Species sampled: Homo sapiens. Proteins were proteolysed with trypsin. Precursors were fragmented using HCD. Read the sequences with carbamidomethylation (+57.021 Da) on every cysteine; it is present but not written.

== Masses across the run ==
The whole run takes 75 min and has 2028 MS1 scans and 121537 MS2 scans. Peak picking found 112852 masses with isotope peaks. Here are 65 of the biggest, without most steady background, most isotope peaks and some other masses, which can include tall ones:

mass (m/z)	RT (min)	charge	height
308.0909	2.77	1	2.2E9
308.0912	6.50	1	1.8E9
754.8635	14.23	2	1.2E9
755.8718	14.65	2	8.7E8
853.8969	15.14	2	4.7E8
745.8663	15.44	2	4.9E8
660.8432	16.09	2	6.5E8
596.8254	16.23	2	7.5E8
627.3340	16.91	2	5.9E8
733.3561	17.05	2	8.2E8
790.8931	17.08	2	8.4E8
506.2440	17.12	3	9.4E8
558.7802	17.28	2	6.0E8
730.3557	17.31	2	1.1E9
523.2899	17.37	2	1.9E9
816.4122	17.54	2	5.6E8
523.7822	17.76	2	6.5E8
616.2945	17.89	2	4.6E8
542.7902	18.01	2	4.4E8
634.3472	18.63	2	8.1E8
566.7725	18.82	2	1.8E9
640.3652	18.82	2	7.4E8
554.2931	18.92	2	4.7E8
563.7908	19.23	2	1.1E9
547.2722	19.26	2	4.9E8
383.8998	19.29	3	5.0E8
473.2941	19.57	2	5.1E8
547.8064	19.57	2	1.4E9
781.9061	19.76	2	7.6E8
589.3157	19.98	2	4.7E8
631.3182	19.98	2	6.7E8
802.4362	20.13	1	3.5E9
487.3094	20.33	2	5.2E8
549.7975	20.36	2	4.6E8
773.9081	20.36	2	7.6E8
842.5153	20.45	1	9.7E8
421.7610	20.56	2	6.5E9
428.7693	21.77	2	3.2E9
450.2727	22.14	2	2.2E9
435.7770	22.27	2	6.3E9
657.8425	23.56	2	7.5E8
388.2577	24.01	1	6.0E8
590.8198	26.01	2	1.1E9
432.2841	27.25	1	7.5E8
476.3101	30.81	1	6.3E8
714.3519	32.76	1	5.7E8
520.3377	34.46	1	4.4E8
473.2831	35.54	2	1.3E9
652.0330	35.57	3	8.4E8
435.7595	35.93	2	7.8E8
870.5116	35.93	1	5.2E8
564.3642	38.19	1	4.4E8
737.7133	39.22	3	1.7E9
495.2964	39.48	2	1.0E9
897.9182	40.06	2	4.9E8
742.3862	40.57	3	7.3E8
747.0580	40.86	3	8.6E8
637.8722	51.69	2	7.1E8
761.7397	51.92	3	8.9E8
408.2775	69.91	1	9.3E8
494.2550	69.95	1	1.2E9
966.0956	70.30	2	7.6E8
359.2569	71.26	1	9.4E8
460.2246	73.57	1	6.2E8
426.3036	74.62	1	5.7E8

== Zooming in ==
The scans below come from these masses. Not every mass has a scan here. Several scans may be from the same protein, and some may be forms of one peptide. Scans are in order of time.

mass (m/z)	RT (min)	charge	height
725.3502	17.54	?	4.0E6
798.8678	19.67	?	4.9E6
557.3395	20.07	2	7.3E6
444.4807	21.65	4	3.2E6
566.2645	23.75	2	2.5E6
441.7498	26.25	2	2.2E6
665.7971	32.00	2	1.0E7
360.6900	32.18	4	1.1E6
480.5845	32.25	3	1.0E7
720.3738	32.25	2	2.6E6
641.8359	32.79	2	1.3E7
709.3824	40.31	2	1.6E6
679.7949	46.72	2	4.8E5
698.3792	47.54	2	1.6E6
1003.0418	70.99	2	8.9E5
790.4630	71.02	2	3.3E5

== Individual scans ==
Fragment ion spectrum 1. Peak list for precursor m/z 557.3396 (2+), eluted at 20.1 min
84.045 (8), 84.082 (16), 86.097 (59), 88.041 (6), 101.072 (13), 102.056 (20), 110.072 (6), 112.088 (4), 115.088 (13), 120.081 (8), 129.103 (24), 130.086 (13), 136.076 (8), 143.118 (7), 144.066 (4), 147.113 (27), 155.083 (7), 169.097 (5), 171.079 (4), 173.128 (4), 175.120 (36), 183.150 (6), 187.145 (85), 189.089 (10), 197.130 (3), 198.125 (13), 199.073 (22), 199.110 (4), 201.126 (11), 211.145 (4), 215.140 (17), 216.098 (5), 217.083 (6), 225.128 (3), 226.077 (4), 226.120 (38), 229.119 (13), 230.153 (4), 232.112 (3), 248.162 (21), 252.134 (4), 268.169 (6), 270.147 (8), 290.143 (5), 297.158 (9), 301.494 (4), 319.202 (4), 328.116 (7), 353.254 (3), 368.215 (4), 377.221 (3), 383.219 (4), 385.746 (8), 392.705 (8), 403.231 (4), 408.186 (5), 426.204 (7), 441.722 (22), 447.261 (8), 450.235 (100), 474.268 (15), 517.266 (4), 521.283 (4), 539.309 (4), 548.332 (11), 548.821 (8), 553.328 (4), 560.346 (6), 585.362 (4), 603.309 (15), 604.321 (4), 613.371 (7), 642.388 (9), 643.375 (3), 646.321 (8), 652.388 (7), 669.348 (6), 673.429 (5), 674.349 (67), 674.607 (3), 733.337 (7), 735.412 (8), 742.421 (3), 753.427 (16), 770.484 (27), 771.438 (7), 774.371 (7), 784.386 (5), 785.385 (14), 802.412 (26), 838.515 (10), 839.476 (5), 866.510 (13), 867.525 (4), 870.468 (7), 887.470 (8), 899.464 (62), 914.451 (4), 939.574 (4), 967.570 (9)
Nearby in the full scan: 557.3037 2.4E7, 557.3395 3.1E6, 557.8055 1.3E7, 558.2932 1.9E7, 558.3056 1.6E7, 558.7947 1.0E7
Proposed peptides:
* RPELGVTLTK (0.45)
* none of these (0.55)
Source protein: Glycogenin-1 (GYG1, P46976), if the peptide is right
Identified fragments:
mz,ion
147.113,y1
248.162,y2
652.388,b6
753.427,b7
377.221,b7^2+
866.510,b8
967.570,b9
129.103,y1-H2O
130.086,y1-NH3
230.153,y2-H2O
735.412,b7-H2O
368.215,b7-H2O^2+
838.515,a8
548.332,parent-H2O^2+
548.821,parent-NH3^2+
84.045,immonium E-H2O
84.082,immonium K-NH3
86.097,immonium L/I
102.056,immonium E
112.088,immonium R-NH3
Another precursor seems to contribute: TLPQAEALDR (2+, m/z 557.30): y1 175.120, b2 215.140, y3 403.231, y4 474.268, y5 603.309, y6 674.349, y7 802.412, y8 899.464

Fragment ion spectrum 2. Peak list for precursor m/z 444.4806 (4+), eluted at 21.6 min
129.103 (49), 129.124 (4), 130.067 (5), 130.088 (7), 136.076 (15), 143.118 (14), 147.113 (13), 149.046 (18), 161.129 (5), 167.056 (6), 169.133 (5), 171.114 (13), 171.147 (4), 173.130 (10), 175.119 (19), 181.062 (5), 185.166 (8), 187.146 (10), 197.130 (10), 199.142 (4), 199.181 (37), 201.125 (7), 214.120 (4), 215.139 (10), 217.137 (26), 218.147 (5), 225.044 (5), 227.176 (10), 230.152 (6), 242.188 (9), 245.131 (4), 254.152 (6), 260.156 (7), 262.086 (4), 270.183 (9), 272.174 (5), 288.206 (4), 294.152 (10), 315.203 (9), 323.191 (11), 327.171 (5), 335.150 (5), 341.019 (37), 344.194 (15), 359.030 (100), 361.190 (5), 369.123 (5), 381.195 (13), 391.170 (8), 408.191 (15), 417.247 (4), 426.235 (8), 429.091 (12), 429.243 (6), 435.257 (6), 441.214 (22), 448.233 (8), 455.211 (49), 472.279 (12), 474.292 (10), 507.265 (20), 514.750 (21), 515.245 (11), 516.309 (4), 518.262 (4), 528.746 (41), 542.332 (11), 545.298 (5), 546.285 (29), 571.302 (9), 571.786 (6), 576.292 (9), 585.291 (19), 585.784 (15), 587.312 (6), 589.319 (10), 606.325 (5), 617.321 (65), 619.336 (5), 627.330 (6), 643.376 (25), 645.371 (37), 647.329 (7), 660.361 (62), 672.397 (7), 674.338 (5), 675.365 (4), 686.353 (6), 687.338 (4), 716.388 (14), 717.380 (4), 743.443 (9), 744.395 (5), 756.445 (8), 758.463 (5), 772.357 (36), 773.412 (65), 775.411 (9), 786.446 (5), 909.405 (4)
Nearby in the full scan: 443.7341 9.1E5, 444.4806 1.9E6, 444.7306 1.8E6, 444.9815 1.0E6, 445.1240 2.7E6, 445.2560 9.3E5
Proposed peptides:
* YREWHHFLVVNM(ox)K (0.99)
Source protein: Phosphatidylethanolamine-binding protein 1 (PEBP1, P30086)
Identified fragments:
mz,ion
147.113,y1
294.152,y2
408.191,y3
507.265,y4
606.325,y5
772.357,b5
909.405,b6
455.211,b6^2+
528.746,b7^2+
585.291,b8^2+
129.103,y1-H2O
130.088,y1-NH3
230.152,y2-CH4SO
344.194,y3-CH4SO
391.170,y3-NH3
542.332,y5-CH4SO
576.292,b8-H2O^2+
136.076,immonium Y

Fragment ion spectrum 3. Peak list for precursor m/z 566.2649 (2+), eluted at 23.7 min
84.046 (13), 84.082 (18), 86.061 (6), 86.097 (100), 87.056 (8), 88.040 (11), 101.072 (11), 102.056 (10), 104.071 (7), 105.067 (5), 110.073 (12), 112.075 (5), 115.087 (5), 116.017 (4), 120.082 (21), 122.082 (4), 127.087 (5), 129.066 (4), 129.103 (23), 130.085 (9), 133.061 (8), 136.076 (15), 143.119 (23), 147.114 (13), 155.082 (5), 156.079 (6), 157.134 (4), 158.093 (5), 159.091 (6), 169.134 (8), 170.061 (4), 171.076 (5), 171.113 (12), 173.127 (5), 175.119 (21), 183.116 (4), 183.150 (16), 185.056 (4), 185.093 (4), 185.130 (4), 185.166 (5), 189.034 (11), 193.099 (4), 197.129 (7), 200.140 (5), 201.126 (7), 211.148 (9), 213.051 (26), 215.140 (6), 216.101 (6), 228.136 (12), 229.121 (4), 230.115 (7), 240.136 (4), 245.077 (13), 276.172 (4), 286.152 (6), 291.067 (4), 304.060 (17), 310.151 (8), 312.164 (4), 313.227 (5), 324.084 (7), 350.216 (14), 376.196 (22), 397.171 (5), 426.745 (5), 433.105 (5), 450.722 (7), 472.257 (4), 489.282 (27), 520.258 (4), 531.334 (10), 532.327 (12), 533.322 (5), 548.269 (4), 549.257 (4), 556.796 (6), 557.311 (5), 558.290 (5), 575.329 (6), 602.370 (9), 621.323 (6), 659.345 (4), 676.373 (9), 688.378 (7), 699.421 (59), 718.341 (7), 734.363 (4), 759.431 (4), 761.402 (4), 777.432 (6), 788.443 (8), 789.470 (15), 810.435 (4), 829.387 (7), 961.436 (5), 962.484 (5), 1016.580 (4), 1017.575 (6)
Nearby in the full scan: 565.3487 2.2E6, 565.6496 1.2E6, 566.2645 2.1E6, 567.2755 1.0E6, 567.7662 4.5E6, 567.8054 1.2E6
Proposed peptides:
* (fo)-CDEPILSNR (0.90)
Source protein: Phosphatidylethanolamine-binding protein 1 (PEBP1, P30086)
Identified fragments:
mz,ion
175.119,y1
376.196,y3
489.282,y4
602.370,y5
699.421,y6
350.216,y6^2+
189.034,b1
304.060,b2
433.105,b3
158.093,y1-NH3
472.257,y4-NH3
84.046,immonium E-H2O
86.097,immonium L/I
87.056,immonium N
88.040,immonium D
102.056,immonium E

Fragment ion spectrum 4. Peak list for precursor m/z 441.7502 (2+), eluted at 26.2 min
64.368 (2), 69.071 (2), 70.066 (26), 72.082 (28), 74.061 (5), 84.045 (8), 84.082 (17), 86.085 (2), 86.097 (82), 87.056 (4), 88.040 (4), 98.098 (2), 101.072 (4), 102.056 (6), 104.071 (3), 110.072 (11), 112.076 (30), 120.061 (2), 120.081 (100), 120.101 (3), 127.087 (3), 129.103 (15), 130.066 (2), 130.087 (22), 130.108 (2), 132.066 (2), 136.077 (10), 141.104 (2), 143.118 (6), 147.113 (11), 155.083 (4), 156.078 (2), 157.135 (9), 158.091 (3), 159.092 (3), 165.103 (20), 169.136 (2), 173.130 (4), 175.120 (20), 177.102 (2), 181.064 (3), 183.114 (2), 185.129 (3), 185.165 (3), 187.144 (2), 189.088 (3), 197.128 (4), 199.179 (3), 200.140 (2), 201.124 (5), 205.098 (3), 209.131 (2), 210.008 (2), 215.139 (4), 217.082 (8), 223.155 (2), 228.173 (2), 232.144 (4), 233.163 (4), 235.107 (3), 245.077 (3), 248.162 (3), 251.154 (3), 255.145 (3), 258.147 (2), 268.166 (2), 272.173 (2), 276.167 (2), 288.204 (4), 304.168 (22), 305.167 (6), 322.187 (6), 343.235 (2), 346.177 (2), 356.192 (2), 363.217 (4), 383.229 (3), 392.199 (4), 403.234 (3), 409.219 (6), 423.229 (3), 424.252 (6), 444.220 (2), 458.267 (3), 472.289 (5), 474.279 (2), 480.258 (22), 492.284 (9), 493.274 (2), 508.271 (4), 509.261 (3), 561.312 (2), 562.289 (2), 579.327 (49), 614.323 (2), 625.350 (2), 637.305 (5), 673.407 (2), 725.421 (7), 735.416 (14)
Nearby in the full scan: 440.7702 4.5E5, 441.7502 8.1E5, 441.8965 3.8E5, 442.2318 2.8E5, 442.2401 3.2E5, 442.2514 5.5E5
Proposed peptides:
* FK(fo)VASFR (0.90)
Source protein: Phosphatidylethanolamine-binding protein 1 (PEBP1, P30086)
Identified fragments:
mz,ion
175.120,y1
322.187,y2
409.219,y3
480.258,y4
579.327,y5
735.416,y6
304.168,b2
403.234,b3
474.279,b4
561.312,b5
158.091,y1-NH3
392.199,y3-NH3
562.289,y5-NH3
346.177,b6-NH3^2+
276.167,a2
258.147,internal VAS
72.082,immonium V
120.081,immonium F

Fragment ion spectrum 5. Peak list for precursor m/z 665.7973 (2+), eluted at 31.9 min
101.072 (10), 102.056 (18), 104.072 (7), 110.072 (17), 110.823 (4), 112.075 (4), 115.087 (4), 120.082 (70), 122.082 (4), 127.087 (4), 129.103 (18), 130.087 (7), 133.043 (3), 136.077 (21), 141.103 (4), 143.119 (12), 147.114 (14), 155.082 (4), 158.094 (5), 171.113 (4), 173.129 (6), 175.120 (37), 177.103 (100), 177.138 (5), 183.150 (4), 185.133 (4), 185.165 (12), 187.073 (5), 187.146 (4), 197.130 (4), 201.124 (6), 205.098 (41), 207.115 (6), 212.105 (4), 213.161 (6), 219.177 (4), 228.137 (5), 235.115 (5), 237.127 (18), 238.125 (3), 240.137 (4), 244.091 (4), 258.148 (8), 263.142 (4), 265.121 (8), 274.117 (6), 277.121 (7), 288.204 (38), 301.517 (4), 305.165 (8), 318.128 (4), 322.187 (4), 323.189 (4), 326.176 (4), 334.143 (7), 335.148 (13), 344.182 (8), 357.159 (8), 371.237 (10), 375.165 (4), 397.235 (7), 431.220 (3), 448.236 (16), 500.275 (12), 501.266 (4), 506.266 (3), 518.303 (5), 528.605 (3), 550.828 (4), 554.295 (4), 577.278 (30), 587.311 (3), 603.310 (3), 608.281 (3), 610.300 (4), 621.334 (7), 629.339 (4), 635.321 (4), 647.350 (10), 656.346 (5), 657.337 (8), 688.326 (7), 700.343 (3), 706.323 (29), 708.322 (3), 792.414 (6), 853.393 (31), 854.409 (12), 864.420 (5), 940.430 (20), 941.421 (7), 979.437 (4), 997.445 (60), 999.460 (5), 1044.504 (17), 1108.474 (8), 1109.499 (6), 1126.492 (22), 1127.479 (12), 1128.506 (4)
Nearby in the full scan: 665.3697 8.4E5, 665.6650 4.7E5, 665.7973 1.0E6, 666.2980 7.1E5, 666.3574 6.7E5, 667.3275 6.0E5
Proposed peptides:
* GFEGSFEELCR (0.99)
Source protein: Long-chain-fatty-acid--CoA ligase 1 (ACSL1, P33121)
Identified fragments:
mz,ion
175.120,y1
335.148,y2
448.236,y3
577.278,y4
706.323,y5
853.393,y6
940.430,y7
997.445,y8
1126.492,y9
205.098,b2
334.143,b3
158.094,y1-NH3
318.128,y2-NH3
979.437,y8-H2O
1108.474,y9-H2O
177.103,a2
187.073,internal EG
277.121,internal FE
102.056,immonium E
120.082,immonium F
133.043,immonium C(cam)

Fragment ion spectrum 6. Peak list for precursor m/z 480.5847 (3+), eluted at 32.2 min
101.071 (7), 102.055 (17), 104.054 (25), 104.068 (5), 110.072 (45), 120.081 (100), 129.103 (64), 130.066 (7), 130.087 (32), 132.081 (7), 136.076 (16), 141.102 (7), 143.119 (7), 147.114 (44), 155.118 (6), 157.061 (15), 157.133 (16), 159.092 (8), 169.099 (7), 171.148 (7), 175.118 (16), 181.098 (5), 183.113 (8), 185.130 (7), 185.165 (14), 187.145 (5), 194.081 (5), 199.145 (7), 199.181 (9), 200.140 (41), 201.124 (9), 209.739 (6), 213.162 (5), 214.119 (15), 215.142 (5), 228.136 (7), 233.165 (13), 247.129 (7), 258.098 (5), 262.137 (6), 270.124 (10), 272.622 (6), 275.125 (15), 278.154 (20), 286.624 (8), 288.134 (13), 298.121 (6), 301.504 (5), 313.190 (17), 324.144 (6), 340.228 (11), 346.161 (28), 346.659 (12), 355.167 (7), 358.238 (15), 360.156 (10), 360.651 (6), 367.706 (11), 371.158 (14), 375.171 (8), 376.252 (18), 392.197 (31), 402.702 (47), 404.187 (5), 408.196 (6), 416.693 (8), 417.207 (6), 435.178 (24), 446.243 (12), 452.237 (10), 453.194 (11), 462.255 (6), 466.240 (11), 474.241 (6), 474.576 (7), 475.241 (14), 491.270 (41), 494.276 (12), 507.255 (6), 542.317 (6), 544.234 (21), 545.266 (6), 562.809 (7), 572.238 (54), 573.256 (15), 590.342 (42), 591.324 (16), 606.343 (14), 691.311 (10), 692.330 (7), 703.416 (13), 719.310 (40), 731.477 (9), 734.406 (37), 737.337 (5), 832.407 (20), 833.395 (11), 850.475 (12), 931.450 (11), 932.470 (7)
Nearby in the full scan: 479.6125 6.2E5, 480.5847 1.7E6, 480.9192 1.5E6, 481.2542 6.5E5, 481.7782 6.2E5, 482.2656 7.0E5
Proposed peptides:
* EWHHFLVVNMK (0.99)
Source protein: Phosphatidylethanolamine-binding protein 1 (PEBP1, P30086)
Identified fragments:
mz,ion
147.114,y1
278.154,y2
392.197,y3
491.270,y4
590.342,y5
703.416,y6
850.475,y7
494.276,y8^2+
562.809,y9^2+
453.194,b3
475.241,b7^2+
129.103,y1-H2O
130.087,y1-NH3
375.171,y3-NH3
474.241,y4-NH3
298.121,b2-H2O
435.178,b3-H2O
572.238,b4-H2O
286.624,b4-H2O^2+
719.310,b5-H2O
360.156,b5-H2O^2+
832.407,b6-H2O
416.693,b6-H2O^2+
931.450,b7-H2O
466.240,b7-H2O^2+
102.055,a1
288.134,a2
474.576,parent-H2O^3+
171.148,internal VV-CO
185.165,internal LV-CO
199.145,internal VV
213.162,internal LV
214.119,internal VN
275.125,internal HH
313.190,internal VVN
104.054,immonium M
110.072,immonium H
120.081,immonium F
159.092,immonium W

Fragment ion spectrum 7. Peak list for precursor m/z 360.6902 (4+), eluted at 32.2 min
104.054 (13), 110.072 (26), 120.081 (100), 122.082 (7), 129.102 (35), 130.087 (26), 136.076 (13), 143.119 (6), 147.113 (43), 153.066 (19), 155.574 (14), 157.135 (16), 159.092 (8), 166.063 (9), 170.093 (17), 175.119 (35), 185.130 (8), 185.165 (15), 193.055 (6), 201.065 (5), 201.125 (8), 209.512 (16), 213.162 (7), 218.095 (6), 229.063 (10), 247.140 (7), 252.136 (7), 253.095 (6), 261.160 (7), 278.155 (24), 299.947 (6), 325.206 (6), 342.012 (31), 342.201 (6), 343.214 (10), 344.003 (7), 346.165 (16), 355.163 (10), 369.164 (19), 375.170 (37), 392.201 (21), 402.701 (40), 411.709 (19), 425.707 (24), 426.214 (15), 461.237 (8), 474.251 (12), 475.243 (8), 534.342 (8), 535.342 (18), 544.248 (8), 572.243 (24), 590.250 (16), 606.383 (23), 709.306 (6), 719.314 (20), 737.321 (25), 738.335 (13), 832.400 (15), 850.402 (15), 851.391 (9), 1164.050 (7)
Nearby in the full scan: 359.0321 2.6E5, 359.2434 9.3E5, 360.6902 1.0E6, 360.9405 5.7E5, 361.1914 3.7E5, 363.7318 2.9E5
The same neutral mass as scan 6, at another charge and at about the same time. Shared peaks include that scan's b7^2+, y1, y2 and y3.
Proposed peptides:
* EWHHFLVVNMK (0.99)
Source protein: Phosphatidylethanolamine-binding protein 1 (PEBP1, P30086)
Identified fragments:
mz,ion
147.113,y1
278.155,y2
392.201,y3
590.250,b4
737.321,b5
369.164,b5^2+
850.402,b6
425.707,b6^2+
475.243,b7^2+
129.102,y1-H2O
130.087,y1-NH3
375.170,y3-NH3
474.251,y4-NH3
218.095,b3-H2O^2+
572.243,b4-H2O
719.314,b5-H2O
832.400,b6-H2O
185.165,internal LV-CO
213.162,internal LV
261.160,internal FL
104.054,immonium M
110.072,immonium H
120.081,immonium F
159.092,immonium W

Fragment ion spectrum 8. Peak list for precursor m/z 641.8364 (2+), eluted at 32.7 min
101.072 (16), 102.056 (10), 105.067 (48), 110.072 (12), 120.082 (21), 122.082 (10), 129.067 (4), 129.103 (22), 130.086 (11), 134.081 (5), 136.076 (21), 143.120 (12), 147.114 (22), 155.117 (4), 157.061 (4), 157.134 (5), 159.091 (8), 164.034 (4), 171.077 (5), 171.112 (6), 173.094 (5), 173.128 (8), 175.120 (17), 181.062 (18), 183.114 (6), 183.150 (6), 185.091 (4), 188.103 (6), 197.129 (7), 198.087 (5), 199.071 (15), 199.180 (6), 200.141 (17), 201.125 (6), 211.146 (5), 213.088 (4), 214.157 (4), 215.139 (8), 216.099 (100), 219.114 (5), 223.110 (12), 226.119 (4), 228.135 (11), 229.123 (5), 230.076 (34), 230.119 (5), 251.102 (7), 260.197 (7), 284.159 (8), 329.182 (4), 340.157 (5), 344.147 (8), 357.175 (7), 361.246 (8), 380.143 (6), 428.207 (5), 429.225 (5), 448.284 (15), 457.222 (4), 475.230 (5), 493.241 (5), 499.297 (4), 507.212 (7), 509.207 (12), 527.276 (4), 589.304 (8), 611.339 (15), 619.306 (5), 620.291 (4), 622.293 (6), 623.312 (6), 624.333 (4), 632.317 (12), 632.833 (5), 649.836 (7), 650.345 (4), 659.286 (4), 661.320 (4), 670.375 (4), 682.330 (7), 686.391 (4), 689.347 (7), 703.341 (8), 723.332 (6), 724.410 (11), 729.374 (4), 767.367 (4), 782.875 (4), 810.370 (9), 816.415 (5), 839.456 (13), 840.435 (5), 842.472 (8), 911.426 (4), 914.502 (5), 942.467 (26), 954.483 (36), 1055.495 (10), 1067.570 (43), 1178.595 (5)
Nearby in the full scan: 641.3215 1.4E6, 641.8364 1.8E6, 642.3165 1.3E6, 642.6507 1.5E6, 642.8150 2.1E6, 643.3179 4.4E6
Proposed peptides:
* SQIDDLYSTIK (0.99)
Source protein: Long-chain-fatty-acid--CoA ligase 1 (ACSL1, P33121)
Identified fragments:
mz,ion
147.114,y1
260.197,y2
361.246,y3
448.284,y4
611.339,y5
839.456,y7
954.483,y8
1067.570,y9
216.099,b2
329.182,b3
129.103,y1-H2O
130.086,y1-NH3
1178.595,y10-NH3
589.304,y10-H2O^2+
198.087,b2-H2O
199.071,b2-NH3
188.103,a2
632.833,parent-H2O^2+
344.147,internal IDD
507.212,internal DDLY
101.072,immonium Q
136.076,immonium Y

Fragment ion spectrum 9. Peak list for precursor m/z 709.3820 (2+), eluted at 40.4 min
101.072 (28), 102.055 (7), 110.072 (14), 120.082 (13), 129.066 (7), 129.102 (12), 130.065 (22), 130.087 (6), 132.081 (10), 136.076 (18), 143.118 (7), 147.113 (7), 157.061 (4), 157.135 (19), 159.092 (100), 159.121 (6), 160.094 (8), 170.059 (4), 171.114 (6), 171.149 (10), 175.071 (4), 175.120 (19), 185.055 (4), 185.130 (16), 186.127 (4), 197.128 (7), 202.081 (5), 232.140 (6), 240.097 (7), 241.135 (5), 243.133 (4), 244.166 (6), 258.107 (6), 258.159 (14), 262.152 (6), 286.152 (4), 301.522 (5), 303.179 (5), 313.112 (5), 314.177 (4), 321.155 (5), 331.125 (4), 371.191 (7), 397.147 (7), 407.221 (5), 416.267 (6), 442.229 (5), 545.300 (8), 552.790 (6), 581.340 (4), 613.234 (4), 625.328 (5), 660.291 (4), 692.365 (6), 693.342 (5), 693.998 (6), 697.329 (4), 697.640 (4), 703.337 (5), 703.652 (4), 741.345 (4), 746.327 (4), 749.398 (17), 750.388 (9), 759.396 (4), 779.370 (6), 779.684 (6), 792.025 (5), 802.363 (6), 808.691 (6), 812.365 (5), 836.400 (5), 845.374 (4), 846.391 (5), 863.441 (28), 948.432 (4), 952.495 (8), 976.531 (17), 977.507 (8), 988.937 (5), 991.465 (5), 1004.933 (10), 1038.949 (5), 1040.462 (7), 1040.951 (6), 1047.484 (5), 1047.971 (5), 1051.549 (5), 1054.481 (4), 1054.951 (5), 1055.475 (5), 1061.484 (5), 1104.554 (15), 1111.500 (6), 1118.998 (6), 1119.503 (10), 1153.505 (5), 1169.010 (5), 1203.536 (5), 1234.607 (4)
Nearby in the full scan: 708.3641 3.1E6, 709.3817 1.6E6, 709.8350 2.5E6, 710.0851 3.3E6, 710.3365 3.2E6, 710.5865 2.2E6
Proposed peptides:
* ALEQLNGFELAGR (0.99)
Source protein: RNA-binding protein 39 (RBM39, Q14498) (or a close relative)
Identified fragments:
mz,ion
175.120,y1
232.140,y2
303.179,y3
416.267,y4
545.300,y5
692.365,y6
749.398,y7
863.441,y8
976.531,y9
552.790,y10^2+
185.130,b2
314.177,b3
442.229,b4
286.152,y3-NH3
157.135,a2
371.191,internal LEQ
101.072,immonium Q
102.055,immonium E
120.082,immonium F

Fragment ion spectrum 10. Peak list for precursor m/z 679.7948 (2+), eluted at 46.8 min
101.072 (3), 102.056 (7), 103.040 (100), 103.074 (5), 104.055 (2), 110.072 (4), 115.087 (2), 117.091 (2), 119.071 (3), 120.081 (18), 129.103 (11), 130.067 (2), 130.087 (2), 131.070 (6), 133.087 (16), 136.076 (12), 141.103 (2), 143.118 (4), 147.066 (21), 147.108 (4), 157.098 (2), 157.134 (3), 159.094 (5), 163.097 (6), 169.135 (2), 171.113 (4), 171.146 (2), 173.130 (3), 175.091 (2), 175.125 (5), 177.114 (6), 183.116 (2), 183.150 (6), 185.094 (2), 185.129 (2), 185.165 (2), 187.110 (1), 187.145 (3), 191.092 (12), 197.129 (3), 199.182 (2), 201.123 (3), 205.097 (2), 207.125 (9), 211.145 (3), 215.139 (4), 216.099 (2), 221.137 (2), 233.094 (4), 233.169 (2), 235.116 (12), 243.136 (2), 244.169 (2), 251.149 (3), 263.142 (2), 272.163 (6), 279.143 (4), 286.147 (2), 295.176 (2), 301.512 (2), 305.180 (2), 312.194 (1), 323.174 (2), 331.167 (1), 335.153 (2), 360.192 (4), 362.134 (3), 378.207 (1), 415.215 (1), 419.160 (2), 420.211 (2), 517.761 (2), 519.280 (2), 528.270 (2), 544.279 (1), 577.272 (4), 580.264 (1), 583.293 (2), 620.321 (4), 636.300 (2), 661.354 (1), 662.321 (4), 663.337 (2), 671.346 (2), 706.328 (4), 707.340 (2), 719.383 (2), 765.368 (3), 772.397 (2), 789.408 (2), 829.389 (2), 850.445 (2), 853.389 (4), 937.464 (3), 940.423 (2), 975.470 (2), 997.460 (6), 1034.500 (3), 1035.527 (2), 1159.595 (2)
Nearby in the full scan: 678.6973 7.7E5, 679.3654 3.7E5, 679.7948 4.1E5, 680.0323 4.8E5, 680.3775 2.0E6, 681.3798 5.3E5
Proposed peptides:
* (fo)-GFEGSFEELCR (0.40)
* none of these (0.60)
Source protein: Long-chain-fatty-acid--CoA ligase 1 (ACSL1, P33121), if the peptide is right
Identified fragments:
mz,ion
335.153,y2
577.272,y4
706.328,y5
853.389,y6
940.423,y7
997.460,y8
233.094,b2
362.134,b3
419.160,b4
205.097,a2
102.056,immonium E
120.081,immonium F

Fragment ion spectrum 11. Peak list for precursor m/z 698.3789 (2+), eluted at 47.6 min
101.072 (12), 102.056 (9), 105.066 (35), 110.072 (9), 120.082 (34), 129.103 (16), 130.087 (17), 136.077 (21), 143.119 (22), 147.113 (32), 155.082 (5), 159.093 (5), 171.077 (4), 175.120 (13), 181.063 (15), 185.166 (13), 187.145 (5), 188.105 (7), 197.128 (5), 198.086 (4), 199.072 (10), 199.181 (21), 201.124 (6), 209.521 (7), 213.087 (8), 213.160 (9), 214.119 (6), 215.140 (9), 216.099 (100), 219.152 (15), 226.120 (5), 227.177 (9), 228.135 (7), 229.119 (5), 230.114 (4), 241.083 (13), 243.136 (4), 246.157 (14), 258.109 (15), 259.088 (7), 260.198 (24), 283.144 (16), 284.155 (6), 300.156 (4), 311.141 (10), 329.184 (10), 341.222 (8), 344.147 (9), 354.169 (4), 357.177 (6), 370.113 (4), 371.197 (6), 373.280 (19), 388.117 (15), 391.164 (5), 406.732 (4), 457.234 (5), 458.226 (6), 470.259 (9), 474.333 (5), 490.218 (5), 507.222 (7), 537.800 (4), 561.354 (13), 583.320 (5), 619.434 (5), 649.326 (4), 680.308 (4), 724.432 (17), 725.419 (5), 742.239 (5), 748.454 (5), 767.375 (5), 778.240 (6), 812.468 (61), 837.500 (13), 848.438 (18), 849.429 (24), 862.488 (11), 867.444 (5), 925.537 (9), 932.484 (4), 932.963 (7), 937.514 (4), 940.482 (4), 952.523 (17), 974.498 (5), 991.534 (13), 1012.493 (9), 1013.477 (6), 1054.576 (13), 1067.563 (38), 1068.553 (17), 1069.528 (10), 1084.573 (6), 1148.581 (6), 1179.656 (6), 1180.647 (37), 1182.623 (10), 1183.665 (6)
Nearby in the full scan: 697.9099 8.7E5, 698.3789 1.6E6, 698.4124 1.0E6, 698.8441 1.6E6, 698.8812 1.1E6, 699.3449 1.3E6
Against scan 8, this peptide measures about 113.09 Da heavier. Recurring here: that scan's b2 and b3. Moved by the same mass: scan 8's y1 to 260.198 (y2 here), y2 to 373.280 (y3 here), y3 to 474.333 (y4 here), y5 to 724.432 (y6 here), y7 to 952.523 (y8 here).
Proposed peptides:
* SQIDDLYSTIK(me)V (0.90)
Source protein: Long-chain-fatty-acid--CoA ligase 1 (ACSL1, P33121)
Identified fragments:
mz,ion
260.198,y2
373.280,y3
474.333,y4
561.354,y5
724.432,y6
837.500,y7
952.523,y8
1067.563,y9
1180.647,y10
216.099,b2
329.184,b3
198.086,b2-H2O
199.072,b2-NH3
188.105,a2
344.147,internal IDD
357.177,internal QID
457.234,internal IDDL
101.072,immonium Q
136.077,immonium Y

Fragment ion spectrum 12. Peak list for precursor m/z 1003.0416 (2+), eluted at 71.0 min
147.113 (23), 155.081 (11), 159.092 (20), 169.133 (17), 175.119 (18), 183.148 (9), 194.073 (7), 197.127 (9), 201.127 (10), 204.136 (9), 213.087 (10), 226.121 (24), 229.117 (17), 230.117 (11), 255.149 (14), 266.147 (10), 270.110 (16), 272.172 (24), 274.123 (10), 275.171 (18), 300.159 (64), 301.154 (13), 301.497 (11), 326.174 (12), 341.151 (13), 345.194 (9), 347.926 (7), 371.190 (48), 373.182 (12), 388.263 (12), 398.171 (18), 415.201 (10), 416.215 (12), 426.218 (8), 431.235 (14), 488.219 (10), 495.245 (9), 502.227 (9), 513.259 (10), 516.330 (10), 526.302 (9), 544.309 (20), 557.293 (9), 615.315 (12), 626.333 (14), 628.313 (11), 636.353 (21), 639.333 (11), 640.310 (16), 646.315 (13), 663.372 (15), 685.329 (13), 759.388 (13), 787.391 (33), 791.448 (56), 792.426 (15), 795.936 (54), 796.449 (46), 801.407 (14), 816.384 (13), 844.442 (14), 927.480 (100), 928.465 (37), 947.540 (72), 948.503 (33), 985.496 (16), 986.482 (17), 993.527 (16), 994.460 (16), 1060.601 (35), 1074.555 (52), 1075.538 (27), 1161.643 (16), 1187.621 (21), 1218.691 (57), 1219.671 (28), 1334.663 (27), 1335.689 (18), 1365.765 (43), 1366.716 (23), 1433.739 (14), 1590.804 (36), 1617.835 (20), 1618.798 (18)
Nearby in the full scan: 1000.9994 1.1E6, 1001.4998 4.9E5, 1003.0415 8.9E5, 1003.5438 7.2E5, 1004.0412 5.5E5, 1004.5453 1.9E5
Proposed peptides:
* WLDPGAFGTLGVGAGFALGAK (0.99)
Source protein: 2-hydroxyacyl-CoA lyase 2 (ILVBL, A1L0T0)
Identified fragments:
mz,ion
147.113,y1
275.171,y3
388.263,y4
663.372,y7
791.448,y9
947.540,y11
1060.601,y12
1161.643,y13
1218.691,y14
1365.765,y15
795.936,y18^2+
415.201,b3
640.310,b6
787.391,b7
1617.835,b17
201.127,y2-NH3
844.442,y19-H2O^2+
272.172,a2
759.388,a7
226.121,internal PGA
270.110,internal DPG
326.174,internal LDP
159.092,immonium W

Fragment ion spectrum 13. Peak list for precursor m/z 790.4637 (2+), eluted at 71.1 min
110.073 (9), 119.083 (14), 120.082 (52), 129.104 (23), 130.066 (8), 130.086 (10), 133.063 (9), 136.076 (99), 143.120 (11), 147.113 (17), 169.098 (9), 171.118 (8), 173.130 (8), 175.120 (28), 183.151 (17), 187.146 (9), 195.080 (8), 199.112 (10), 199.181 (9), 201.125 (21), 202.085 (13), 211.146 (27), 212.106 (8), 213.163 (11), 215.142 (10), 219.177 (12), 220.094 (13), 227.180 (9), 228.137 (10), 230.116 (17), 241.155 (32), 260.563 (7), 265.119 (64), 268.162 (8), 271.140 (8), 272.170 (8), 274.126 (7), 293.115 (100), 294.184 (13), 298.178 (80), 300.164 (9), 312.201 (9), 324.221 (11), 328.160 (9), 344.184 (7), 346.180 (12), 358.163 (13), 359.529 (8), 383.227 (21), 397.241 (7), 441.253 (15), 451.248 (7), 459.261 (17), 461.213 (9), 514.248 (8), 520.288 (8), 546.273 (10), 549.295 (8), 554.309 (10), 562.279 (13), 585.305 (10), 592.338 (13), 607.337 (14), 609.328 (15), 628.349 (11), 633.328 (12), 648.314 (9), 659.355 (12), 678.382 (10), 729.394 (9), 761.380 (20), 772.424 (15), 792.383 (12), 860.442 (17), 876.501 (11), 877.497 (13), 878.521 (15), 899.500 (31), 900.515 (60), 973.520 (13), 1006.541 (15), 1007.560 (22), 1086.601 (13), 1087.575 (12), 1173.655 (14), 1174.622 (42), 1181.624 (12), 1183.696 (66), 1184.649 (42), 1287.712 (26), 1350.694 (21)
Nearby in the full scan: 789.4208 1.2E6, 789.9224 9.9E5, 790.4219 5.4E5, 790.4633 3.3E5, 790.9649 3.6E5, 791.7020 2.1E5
Proposed peptides:
* (fo)-VLGVPIIVQASQAEK (0.85)
* none of these (0.15)
Source protein: RNA-binding protein 39 (RBM39, Q14498)
Identified fragments:
mz,ion
147.113,y1
562.279,y5
633.328,y6
761.380,y7
860.442,y8
973.520,y9
1086.601,y10
592.338,y11^2+
241.155,b2
298.178,b3
397.241,b4
129.104,y1-H2O
130.086,y1-NH3
1287.712,b13-NH3
213.163,a2

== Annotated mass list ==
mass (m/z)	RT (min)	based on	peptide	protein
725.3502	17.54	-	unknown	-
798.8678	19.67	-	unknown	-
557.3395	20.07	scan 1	RPELGVTLTK (only a guess)	GYG1, if the peptide is right
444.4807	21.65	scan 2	YREWHHFLVVNM(ox)K	PEBP1
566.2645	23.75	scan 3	(fo)-CDEPILSNR	PEBP1
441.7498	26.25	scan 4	FK(fo)VASFR	PEBP1
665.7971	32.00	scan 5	GFEGSFEELCR	ACSL1
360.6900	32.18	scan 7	EWHHFLVVNMK	PEBP1
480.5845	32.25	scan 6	EWHHFLVVNMK	PEBP1
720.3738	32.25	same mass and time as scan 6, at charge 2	EWHHFLVVNMK	PEBP1
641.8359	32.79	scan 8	SQIDDLYSTIK	ACSL1
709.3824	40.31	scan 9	ALEQLNGFELAGR	RBM39 (or a close relative)
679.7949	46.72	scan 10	(fo)-GFEGSFEELCR (only a guess)	ACSL1, if the peptide is right
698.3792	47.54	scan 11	SQIDDLYSTIK(me)V	ACSL1
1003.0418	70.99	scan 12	WLDPGAFGTLGVGAGFALGAK	ILVBL
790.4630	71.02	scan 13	(fo)-VLGVPIIVQASQAEK	RBM39

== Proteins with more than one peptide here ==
- Scans 2, 3, 4, 6 and 7: 4 peptides of Phosphatidylethanolamine-binding protein 1 (PEBP1, P30086). These scans cover residues 81-93, 133-141 and 149-155 of its 187 residues.
- Scans 5, 8 and 11: 3 peptides of Long-chain-fatty-acid--CoA ligase 1 (ACSL1, P33121). These scans cover residues 616-626 and 687-698 of its 698 residues. Scan 10 may belong here too.
- Scans 9 and 13: 2 peptides of RNA-binding protein 39 (RBM39, Q14498). These scans cover residues 218-232 and 307-319 of its 530 residues. 1 of the peptides could also come from a close relative.